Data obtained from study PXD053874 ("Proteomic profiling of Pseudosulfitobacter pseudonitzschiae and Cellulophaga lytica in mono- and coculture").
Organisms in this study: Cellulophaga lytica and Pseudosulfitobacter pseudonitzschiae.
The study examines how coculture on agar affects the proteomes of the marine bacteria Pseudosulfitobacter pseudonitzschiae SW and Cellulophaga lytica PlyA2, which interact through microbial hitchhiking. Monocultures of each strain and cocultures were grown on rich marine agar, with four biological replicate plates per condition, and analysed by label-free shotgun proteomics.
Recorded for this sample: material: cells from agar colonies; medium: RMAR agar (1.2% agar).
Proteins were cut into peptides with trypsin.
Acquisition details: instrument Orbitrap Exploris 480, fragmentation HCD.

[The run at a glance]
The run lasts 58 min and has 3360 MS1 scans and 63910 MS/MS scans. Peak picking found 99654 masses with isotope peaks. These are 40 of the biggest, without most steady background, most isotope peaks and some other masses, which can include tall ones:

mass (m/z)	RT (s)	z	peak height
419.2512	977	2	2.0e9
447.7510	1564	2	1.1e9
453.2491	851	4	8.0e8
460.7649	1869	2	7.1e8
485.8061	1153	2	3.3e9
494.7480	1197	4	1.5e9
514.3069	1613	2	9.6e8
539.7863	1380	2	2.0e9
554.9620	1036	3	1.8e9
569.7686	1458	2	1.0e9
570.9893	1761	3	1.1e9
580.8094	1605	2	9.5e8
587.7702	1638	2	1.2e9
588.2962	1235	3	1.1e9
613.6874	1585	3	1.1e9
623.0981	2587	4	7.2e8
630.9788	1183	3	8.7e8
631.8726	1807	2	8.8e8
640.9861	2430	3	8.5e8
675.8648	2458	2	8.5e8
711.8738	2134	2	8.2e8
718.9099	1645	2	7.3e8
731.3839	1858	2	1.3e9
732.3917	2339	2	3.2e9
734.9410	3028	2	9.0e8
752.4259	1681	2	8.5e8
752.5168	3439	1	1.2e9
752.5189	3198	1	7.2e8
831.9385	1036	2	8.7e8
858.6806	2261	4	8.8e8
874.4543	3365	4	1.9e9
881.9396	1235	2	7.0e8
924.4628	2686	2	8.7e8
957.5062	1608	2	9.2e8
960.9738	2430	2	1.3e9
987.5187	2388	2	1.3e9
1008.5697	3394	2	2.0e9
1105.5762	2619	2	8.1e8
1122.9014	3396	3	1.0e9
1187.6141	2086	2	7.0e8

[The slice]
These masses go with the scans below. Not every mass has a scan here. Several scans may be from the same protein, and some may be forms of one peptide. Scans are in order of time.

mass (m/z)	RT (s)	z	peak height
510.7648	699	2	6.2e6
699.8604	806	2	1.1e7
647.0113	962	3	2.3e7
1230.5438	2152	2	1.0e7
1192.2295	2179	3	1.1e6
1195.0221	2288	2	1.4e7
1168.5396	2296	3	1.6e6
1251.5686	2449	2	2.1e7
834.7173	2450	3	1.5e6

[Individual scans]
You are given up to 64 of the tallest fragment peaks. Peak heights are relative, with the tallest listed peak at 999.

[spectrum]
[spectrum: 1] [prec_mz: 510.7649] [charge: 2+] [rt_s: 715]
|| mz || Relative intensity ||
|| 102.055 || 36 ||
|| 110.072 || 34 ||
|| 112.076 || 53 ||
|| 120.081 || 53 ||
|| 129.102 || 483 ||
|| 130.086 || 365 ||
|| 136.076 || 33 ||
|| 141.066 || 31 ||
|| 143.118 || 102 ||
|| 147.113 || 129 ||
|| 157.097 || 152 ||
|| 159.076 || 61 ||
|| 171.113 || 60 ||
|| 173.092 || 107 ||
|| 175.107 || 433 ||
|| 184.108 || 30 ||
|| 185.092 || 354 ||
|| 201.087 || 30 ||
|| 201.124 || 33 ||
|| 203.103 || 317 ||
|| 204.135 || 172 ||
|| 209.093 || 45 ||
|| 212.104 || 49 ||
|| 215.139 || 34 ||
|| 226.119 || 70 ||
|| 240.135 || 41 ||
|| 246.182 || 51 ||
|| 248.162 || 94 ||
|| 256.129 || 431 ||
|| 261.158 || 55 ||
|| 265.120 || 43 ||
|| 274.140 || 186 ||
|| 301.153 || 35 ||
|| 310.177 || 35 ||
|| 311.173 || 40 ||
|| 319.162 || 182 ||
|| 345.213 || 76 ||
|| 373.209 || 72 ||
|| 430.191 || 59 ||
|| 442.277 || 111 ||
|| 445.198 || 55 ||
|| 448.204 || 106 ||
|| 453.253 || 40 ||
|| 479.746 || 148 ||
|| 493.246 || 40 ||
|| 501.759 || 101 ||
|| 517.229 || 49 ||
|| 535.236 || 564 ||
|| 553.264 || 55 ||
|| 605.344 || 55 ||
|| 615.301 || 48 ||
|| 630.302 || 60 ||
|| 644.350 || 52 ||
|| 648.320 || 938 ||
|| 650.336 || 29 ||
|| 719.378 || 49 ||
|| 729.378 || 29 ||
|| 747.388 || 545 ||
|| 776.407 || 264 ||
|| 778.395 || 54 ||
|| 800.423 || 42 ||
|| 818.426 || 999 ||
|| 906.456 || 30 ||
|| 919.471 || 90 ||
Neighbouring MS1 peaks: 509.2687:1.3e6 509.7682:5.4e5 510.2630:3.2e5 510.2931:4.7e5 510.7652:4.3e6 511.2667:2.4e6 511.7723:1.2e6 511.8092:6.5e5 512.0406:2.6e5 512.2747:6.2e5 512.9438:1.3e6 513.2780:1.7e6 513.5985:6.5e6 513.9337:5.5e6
Top hit: TTAVLSEDGK
Conf.: firm, 99%
Protein: Butyryl-CoA dehydrogenase (Celly_2543, F0RIL6)
Peak identities:
Imm-E: 102.055
y1-H2O: 129.102
y1-NH3: 130.086
internal-AV-CO: 143.118
y1: 147.113
internal-AV: 171.113
internal-TA: 173.092
a2: 175.107
b2-H2O: 185.092
internal-LS: 201.124
b2: 203.103
y2: 204.135
b3-H2O: 256.129
b3: 274.140
y3-H2O: 301.153
y3: 319.162
a4: 345.213
b4: 373.209
y4-H2O: 430.191
y4: 448.204
p-H2O^2: 501.759
y5-H2O: 517.229
y5: 535.236
y6: 648.320
y7-H2O: 729.378
y7: 747.388
y8-H2O: 800.423
y8: 818.426
y9: 919.471

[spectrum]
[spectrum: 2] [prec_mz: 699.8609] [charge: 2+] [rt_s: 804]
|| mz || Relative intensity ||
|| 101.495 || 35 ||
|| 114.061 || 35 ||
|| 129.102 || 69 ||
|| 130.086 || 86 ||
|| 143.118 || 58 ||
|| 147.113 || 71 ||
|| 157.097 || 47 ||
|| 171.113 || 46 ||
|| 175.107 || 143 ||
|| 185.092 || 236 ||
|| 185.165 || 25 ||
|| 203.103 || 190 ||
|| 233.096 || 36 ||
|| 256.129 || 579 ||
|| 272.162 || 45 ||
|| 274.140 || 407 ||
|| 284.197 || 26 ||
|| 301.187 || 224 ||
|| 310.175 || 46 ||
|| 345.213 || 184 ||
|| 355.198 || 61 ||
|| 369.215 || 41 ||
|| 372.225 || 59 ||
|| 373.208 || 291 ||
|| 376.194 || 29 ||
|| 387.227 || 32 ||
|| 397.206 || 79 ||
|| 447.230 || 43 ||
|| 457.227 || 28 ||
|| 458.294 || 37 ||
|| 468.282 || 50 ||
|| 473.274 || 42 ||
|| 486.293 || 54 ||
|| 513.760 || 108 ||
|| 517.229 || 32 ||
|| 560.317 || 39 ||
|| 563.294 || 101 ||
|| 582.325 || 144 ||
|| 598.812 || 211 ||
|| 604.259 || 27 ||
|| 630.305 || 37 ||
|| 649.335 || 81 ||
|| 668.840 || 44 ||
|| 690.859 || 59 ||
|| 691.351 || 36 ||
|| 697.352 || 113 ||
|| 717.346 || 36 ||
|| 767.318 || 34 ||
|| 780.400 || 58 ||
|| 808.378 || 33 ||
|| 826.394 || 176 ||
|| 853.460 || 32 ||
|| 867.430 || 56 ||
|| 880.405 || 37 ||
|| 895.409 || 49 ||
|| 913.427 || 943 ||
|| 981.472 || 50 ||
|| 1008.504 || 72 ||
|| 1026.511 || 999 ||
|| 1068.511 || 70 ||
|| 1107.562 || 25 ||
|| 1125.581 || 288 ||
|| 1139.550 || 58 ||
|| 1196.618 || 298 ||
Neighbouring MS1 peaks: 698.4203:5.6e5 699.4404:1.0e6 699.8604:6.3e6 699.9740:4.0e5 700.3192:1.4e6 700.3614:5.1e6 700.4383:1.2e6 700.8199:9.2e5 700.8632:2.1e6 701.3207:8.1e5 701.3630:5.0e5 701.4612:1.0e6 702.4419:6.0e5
Relative to scan 1, this peptide measures about 378.19 Da heavier. Recurring here: scan 1's b2, b3, b4 and y1. Moved by the same mass: that scan's y2 to 582.325 (y5 here), y3 to 697.352 (y6 here), y4 to 826.394 (y7 here), y5 to 913.427 (y8 here), y6 to 1026.511 (y9 here).
Top hit: TTAVLSEDGKSYK
Conf.: firm, 99%
Protein: Butyryl-CoA dehydrogenase (Celly_2543, F0RIL6)
Peak identities:
y1-H2O: 129.102
y1-NH3: 130.086
internal-AV-CO: 143.118
y1: 147.113
internal-AV: 171.113
a2: 175.107
b2-H2O: 185.092
b2: 203.103
b3-H2O: 256.129
internal-TAV: 272.162
b3: 274.140
internal-AVL: 284.197
y2: 310.175
a4: 345.213
b4-H2O: 355.198
b4: 373.208
y3: 397.206
b5-H2O: 468.282
b5: 486.293
y9^2: 513.760
y10^2: 563.294
y5: 582.325
y11^2: 598.812
y12^2: 649.335
p-H2O^2: 690.859
p-NH3^2: 691.351
y6: 697.352
y7-H2O: 808.378
y7: 826.394
y8-H2O: 895.409
y8: 913.427
y9-H2O: 1008.504
y9: 1026.511
y10-H2O: 1107.562
y10: 1125.581
y11: 1196.618
Probably mixed in: EMASNSGYIASNR, 2+, precursor 700.32. Ions: y3 376.194, y4 447.230, y5 560.317, y7 780.400, y8 867.430, y9 981.472, y10 1068.511, y11 1139.550

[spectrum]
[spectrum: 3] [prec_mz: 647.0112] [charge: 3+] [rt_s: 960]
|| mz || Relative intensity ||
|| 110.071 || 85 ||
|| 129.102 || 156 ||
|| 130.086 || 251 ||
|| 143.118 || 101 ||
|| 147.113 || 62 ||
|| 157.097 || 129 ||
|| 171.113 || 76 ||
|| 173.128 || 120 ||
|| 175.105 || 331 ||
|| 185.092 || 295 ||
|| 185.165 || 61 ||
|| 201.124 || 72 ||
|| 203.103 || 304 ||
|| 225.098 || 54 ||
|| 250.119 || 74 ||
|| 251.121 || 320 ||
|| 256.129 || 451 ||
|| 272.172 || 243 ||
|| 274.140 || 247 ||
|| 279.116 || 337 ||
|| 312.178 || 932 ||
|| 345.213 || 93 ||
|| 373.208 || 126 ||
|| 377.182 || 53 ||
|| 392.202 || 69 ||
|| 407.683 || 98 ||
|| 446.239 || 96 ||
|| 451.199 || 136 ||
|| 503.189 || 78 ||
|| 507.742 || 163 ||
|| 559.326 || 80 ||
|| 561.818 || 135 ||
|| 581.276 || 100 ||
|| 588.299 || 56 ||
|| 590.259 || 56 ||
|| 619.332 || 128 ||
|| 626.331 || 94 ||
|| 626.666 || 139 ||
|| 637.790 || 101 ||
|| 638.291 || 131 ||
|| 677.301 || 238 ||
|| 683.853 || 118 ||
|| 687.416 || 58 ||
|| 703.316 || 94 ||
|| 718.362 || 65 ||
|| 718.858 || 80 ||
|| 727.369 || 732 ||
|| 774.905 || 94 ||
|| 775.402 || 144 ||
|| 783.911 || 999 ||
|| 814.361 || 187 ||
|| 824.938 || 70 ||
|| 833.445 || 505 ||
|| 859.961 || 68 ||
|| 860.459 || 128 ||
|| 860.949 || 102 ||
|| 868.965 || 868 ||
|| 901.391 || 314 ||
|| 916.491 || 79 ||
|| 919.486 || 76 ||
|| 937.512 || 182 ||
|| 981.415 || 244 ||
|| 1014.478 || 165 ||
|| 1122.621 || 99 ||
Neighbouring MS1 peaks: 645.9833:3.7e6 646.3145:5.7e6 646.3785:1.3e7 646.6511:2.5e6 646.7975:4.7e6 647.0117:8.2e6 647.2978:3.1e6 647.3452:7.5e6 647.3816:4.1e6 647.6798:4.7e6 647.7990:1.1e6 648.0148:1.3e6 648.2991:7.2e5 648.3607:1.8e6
Against scan 2, this peptide measures about 540.30 Da heavier. Recurring here: scan 2's b2, b3, b4 and y1. Moved by the same mass, divided by the ion's charge: that scan's y3 to 937.512 (y8 here), y5 to 1122.621 (y10 here), y9^2 to 783.911 (y14^2 here), y10^2 to 833.445 (y15^2 here), y11^2 to 868.965 (y16^2 here).
Top hit: TTAVLSEDGKSYKINGQK
Conf.: firm, 99%
Protein: Butyryl-CoA dehydrogenase (Celly_2543, F0RIL6)
Peak identities:
y1-H2O: 129.102
y1-NH3: 130.086
internal-AV-CO: 143.118
y1: 147.113
internal-AV: 171.113
internal-LS-CO: 173.128
a2: 175.105
b2-H2O: 185.092
internal-LS: 201.124
b2: 203.103
b3-H2O: 256.129
b3: 274.140
a4: 345.213
b4: 373.208
y4: 446.239
y5: 559.326
y10^2: 561.818
y11^2: 619.332
y12^2: 683.853
y6: 687.416
y13-H2O^2: 718.362
y13-NH3^2: 718.858
y13^2: 727.369
y14-H2O^2: 774.905
y14-NH3^2: 775.402
y14^2: 783.911
y15-NH3^2: 824.938
y15^2: 833.445
y16-H2O^2: 859.961
y16-H2O^2 M+1: 860.459
y16^2: 868.965
y17^2: 919.486
y8: 937.512
y10: 1122.621
Probably mixed in: MFLSHSYDHR, 2+, precursor 646.80. Ions: b2 279.116, y2 312.178, b3 392.202, y5 677.301, y6 814.361, y7 901.391, b8 981.415, y8 1014.478

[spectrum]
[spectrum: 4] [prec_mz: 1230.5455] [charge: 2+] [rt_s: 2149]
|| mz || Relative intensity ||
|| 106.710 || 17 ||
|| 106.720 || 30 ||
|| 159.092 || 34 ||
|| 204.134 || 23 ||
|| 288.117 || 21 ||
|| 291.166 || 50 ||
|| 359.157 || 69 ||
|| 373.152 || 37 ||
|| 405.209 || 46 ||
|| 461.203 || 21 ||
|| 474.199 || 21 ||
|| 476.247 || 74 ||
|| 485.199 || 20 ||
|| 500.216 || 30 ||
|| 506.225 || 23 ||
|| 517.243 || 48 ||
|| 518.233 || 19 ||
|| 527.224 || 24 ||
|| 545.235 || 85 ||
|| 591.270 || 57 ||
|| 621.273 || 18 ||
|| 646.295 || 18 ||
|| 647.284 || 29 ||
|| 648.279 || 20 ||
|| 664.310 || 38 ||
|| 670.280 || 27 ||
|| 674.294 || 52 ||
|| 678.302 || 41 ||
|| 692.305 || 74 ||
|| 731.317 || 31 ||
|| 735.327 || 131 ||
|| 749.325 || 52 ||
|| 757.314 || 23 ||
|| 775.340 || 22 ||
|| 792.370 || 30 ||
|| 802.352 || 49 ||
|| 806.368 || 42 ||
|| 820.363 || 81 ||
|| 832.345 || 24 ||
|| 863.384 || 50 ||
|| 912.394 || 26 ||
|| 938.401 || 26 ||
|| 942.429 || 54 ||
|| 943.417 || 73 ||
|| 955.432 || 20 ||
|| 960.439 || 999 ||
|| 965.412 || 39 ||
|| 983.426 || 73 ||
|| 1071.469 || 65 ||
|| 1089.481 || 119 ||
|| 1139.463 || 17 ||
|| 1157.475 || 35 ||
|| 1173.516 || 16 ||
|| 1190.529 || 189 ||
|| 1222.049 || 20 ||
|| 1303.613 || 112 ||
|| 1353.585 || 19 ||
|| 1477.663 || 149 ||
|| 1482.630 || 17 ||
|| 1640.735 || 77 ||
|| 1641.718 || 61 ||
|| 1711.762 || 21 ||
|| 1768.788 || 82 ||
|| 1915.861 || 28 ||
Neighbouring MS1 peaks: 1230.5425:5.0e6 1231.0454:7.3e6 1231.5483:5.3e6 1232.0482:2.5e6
Top hit: ATGEWFGAYC[+71.0371]LTEPGAGSDANSGK
Conf.: good, 90%
Protein: Butyryl-CoA dehydrogenase (Celly_2543, F0RIL6)
Peak identities:
Imm-W: 159.092
y2: 204.134
internal-TGE: 288.117
y3: 291.166
b4: 359.157
internal-GEW: 373.152
y4: 405.209
internal-TGEW: 474.199
y5: 476.247
internal-PGAGSD: 485.199
a5: 517.243
b5-H2O: 527.224
b5: 545.235
y6: 591.270
a6: 664.310
b6-H2O: 674.294
y7: 678.302
b6: 692.305
b7-H2O: 731.317
y8: 735.327
b7: 749.325
a8: 792.370
b8-H2O: 802.352
y9: 806.368
b8: 820.363
y10: 863.384
y11-H2O: 942.429
y11-NH3: 943.417
a9: 955.432
y11: 960.439
b9-H2O: 965.412
b9: 983.426
y12-H2O: 1071.469
y12: 1089.481
b10-H2O: 1139.463
b10: 1157.475
y13: 1190.529
y14: 1303.613
b12-H2O: 1353.585
y15: 1477.663
b13-H2O: 1482.630
y16: 1640.735
y17: 1711.762
y18: 1768.788
y19: 1915.861

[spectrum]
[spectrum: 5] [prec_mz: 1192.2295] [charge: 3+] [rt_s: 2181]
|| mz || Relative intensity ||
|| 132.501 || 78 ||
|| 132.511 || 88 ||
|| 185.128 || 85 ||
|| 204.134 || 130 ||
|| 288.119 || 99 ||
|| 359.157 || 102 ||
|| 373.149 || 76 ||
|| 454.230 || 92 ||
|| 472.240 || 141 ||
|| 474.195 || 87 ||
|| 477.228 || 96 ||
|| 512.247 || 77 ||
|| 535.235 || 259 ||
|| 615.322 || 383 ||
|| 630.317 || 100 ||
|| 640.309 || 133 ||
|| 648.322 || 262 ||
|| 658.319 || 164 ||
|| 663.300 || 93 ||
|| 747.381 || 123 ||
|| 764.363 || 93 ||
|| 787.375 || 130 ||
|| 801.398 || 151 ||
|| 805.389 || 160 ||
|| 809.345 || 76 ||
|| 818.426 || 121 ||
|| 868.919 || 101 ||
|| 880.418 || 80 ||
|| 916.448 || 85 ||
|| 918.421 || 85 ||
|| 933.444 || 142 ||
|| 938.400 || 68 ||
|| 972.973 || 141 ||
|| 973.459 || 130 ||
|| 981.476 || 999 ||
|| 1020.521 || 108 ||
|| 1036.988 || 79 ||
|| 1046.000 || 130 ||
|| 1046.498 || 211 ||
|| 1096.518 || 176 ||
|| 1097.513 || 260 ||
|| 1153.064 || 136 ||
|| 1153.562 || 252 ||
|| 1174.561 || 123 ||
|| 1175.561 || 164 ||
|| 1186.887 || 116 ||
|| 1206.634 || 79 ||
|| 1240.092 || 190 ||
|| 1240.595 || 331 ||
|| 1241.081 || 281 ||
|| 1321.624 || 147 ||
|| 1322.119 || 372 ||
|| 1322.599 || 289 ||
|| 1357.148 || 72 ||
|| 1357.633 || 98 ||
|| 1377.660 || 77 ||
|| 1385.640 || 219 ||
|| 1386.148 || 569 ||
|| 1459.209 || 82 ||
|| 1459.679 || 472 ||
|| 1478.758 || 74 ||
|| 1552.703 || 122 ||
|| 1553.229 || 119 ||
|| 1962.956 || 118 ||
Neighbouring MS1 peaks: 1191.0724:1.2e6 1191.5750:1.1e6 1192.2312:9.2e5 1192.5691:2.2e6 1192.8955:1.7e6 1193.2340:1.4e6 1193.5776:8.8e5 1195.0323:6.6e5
Against scan 1, the neutral mass is about 2554.15 Da heavier. Recurring here: that scan's y2, y5, y6, y7 and y8.
Top hit: LATGEWFGAYC[+71.0371]LTEPGAGSDANSGKTTAVLSEDGK
Conf.: good, 90%
Protein: Butyryl-CoA dehydrogenase (Celly_2543, F0RIL6)
Peak identities:
b2: 185.128
y2: 204.134
internal-TGE: 288.119
internal-ATGE: 359.157
internal-GEW: 373.149
b5-H2O: 454.230
b5: 472.240
internal-TGEW: 474.195
y5: 535.235
y6-H2O: 630.317
b6-H2O: 640.309
y6: 648.322
b6: 658.319
y7: 747.381
b7-H2O: 787.375
y8-NH3: 801.398
b7: 805.389
y8: 818.426
y18^2: 868.919
b9: 933.444
y21-NH3^2: 972.973
y21^2: 981.476
y10: 1020.521
y22-H2O^2: 1036.988
y22^2: 1046.000
y22^2 M+1: 1046.498
b10: 1096.518
y24^2: 1153.064
y24^2 M+1: 1153.562
y25^2: 1240.092
y25^2 M+1: 1240.595
y26^2: 1321.624
y26^2 M+1: 1322.119
y27^2: 1357.148
y28^2: 1385.640
y28^2 M+1: 1386.148

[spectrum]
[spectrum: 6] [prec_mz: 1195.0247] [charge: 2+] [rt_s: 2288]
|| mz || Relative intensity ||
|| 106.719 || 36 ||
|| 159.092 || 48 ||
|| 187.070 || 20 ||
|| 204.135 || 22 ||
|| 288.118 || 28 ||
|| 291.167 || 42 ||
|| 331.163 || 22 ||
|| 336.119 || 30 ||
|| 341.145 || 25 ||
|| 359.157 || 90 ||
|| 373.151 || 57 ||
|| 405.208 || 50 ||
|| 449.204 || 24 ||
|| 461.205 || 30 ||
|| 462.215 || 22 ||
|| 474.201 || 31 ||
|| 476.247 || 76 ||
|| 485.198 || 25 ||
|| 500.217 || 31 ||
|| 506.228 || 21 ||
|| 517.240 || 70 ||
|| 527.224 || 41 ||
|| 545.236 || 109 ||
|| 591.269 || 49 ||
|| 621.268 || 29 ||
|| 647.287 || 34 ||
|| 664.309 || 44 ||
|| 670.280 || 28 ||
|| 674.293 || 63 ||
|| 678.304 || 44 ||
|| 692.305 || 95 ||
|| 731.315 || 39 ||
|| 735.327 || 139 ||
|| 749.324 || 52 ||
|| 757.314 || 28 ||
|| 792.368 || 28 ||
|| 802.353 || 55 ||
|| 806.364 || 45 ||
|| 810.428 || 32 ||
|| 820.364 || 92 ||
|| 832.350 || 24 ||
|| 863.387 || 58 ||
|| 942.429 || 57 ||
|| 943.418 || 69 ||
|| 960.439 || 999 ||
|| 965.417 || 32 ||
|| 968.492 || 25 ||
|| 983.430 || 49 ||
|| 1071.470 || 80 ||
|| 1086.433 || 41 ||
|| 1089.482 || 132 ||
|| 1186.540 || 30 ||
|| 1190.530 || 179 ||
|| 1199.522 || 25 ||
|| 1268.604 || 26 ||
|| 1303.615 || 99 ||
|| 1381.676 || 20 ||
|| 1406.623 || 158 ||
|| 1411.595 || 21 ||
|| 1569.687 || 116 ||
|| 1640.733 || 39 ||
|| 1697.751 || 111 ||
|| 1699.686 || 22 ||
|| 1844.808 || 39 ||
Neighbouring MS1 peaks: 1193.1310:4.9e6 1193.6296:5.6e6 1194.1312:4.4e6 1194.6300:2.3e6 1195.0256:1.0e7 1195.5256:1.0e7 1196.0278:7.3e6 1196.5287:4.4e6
Against scan 4, the neutral mass is about 71.04 Da lighter. Shared peaks include that scan's y8, y9, y10, y11, y12, y13, y14 and y16. Shifted by that mass: scan 4's b4 to 288.118 (b3 here), b5 to 474.201 (b4 here), b6 to 621.268 (b5 here), b8 to 749.324 (b7 here), b10 to 1086.433 (b9 here).
Top hit: TGEWFGAYC[+71.0371]LTEPGAGSDANSGK
Conf.: tentative, 55%
Other candidates: TGEWFAGYC[+71.0371]LTEPGAGSDANSGK (speculative, 35%)
The peaks leave doubt about the order of one residue pair.
Protein: Butyryl-CoA dehydrogenase (Celly_2543, F0RIL6), if the peptide is right
Peak identities under the best match:
Imm-W: 159.092
internal-GE: 187.070
y2: 204.135
b3: 288.118
y3: 291.167
internal-GEW: 373.151
y4: 405.208
internal-WFGA: 462.215
b4: 474.201
y5: 476.247
internal-PGAGSD: 485.198
y6: 591.269
b5: 621.268
y7: 678.304
b7-H2O: 731.315
y8: 735.327
b7: 749.324
y9: 806.364
y10: 863.387
y11-H2O: 942.429
y11-NH3: 943.418
y11: 960.439
y12-H2O: 1071.470
b9: 1086.433
y12: 1089.482
y13: 1190.530
b10: 1199.522
y14: 1303.615
b12-H2O: 1411.595
y16: 1640.733

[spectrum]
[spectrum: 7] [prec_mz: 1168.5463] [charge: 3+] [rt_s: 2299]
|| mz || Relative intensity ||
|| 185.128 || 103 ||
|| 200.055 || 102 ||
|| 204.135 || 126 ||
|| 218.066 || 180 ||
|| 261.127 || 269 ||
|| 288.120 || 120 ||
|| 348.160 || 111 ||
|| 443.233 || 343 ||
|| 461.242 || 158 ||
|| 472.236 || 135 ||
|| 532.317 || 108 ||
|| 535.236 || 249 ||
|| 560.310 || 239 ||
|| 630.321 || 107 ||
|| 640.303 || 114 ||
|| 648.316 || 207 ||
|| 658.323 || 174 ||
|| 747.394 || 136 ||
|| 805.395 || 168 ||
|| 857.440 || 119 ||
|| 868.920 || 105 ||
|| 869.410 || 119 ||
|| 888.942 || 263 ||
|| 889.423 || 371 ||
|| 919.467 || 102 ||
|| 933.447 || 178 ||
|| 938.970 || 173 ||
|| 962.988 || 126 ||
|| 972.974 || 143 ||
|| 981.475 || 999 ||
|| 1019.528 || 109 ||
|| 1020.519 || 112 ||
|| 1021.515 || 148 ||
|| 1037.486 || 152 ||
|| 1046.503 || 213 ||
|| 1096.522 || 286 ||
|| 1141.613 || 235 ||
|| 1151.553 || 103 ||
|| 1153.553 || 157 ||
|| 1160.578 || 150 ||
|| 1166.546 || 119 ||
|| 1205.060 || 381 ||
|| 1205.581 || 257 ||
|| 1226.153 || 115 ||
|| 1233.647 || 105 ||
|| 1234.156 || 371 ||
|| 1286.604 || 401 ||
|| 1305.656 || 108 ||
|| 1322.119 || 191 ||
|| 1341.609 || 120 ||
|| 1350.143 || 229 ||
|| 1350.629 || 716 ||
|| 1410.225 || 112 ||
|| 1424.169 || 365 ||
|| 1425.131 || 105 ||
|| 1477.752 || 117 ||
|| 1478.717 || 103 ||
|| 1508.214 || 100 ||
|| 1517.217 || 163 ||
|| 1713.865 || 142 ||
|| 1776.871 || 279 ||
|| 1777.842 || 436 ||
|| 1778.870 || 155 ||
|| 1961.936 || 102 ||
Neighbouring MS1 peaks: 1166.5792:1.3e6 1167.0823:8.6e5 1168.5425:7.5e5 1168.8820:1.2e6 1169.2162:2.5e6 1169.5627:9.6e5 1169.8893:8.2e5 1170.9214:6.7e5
Compared with scan 5, the neutral mass is about 71.05 Da lighter. Recurring here: that scan's b10, y2, y5, y6, y7, y10, y18^2 and y21^2. Moved by the same mass, divided by the ion's charge: scan 5's y28^2 to 1350.143.
Top hit: LATGEWFGAYCLTEPGAGSDANSGKTTAVLSEDGK
Conf.: good, 90%
Protein: Butyryl-CoA dehydrogenase (Celly_2543, F0RIL6)
Peak identities:
b2: 185.128
y2: 204.135
internal-TGE: 288.120
b5: 472.236
y5: 535.236
y6-H2O: 630.321
b6-H2O: 640.303
y6: 648.316
b6: 658.323
y7: 747.394
b7: 805.395
y18^2: 868.920
y9: 919.467
b9: 933.447
y21-NH3^2: 972.974
y21^2: 981.475
y10: 1020.519
y22-NH3^2: 1037.486
b10: 1096.522
y28-NH3^2: 1341.609
y28^2: 1350.143
y15: 1477.752
y30-NH3^2: 1508.214
y21: 1961.936

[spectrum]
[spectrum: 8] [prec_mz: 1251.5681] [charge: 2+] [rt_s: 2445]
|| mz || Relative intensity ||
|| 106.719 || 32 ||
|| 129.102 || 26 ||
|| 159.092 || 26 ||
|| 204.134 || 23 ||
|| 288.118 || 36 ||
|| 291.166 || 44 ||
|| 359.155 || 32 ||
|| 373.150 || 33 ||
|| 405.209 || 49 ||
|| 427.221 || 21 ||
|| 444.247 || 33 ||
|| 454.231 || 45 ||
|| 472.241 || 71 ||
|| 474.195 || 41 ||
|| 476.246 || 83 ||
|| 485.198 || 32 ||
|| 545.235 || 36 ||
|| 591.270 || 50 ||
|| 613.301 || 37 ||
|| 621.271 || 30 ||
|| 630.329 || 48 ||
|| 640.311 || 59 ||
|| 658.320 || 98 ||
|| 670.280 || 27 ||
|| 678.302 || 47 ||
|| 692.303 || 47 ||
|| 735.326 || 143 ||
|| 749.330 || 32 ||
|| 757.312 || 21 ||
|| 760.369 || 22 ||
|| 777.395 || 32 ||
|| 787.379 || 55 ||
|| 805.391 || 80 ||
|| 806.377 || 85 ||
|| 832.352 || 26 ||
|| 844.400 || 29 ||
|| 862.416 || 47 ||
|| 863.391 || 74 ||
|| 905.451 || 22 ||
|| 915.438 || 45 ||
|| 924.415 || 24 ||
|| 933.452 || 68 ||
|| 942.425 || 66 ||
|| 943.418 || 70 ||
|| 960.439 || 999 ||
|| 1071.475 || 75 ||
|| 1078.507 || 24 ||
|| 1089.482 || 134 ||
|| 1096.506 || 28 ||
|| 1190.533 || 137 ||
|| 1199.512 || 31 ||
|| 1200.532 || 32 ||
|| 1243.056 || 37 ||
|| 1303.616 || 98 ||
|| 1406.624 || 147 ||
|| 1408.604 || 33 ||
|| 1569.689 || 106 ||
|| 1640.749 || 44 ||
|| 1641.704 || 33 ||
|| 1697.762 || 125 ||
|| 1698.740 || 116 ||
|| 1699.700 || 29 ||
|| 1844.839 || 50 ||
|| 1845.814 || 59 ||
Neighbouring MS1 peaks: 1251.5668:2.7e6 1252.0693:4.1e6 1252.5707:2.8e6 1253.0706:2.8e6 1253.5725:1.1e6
Relative to scan 7, the neutral mass is about 1001.50 Da lighter. Shared peaks include scan 7's b5, b6, b7, b9, b10 and y2. Shifted by that mass: that scan's y15 to 476.246 (y5 here), y21 to 960.439 (y11 here).
Top hit: LATGEWFGAYCLTEPGAGSDANSGK
Conf.: good, 90%
Protein: Butyryl-CoA dehydrogenase (Celly_2543, F0RIL6)
Peak identities:
y1-H2O: 129.102
Imm-W: 159.092
y2: 204.134
internal-TGE: 288.118
y3: 291.166
internal-ATGE: 359.155
internal-GEW: 373.150
y4: 405.209
a5: 444.247
b5-H2O: 454.231
b5: 472.241
internal-TGEW: 474.195
y5: 476.246
internal-PGAGSD: 485.198
y12^2: 545.235
y6: 591.270
a6: 630.329
b6-H2O: 640.311
b6: 658.320
y7: 678.302
y8: 735.326
a7: 777.395
b7-H2O: 787.379
b7: 805.391
y9: 806.377
b8-H2O: 844.400
b8: 862.416
y10: 863.391
a9: 905.451
b9-H2O: 915.438
b9: 933.452
y11-H2O: 942.425
y11-NH3: 943.418
y11: 960.439
y12-H2O: 1071.475
b10-H2O: 1078.507
y12: 1089.482
b10: 1096.506
y13: 1190.533
b11: 1199.512
p-NH3^2: 1243.056
y14: 1303.616
y15: 1406.624
y16: 1569.689
y17: 1640.749
y18: 1697.762
y19: 1844.839

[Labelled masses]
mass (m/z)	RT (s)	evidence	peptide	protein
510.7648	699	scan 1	TTAVLSEDGK	Butyryl-CoA dehydrogenase (F0RIL6)
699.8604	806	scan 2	TTAVLSEDGKSYK	Butyryl-CoA dehydrogenase (F0RIL6)
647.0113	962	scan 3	TTAVLSEDGKSYKINGQK	Butyryl-CoA dehydrogenase (F0RIL6)
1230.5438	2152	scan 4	ATGEWFGAYC[+71.0371]LTEPGAGSDANSGK	Butyryl-CoA dehydrogenase (F0RIL6)
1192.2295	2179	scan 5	LATGEWFGAYC[+71.0371]LTEPGAGSDANSGKTTAVLSEDGK	Butyryl-CoA dehydrogenase (F0RIL6)
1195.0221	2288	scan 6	TGEWFGAYC[+71.0371]LTEPGAGSDANSGK (uncertain)	Butyryl-CoA dehydrogenase (F0RIL6), if the peptide is right
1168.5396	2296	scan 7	LATGEWFGAYCLTEPGAGSDANSGKTTAVLSEDGK	Butyryl-CoA dehydrogenase (F0RIL6)
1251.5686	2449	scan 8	LATGEWFGAYCLTEPGAGSDANSGK	Butyryl-CoA dehydrogenase (F0RIL6)
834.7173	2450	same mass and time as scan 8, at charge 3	LATGEWFGAYCLTEPGAGSDANSGK	Butyryl-CoA dehydrogenase (F0RIL6)

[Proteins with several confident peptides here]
- Scans 1, 2, 3, 4, 5, 7 and 8: 6 peptides of Butyryl-CoA dehydrogenase (Celly_2543, F0RIL6). These scans cover residues 140-182 of its 602 residues. Scan 6 may belong here too.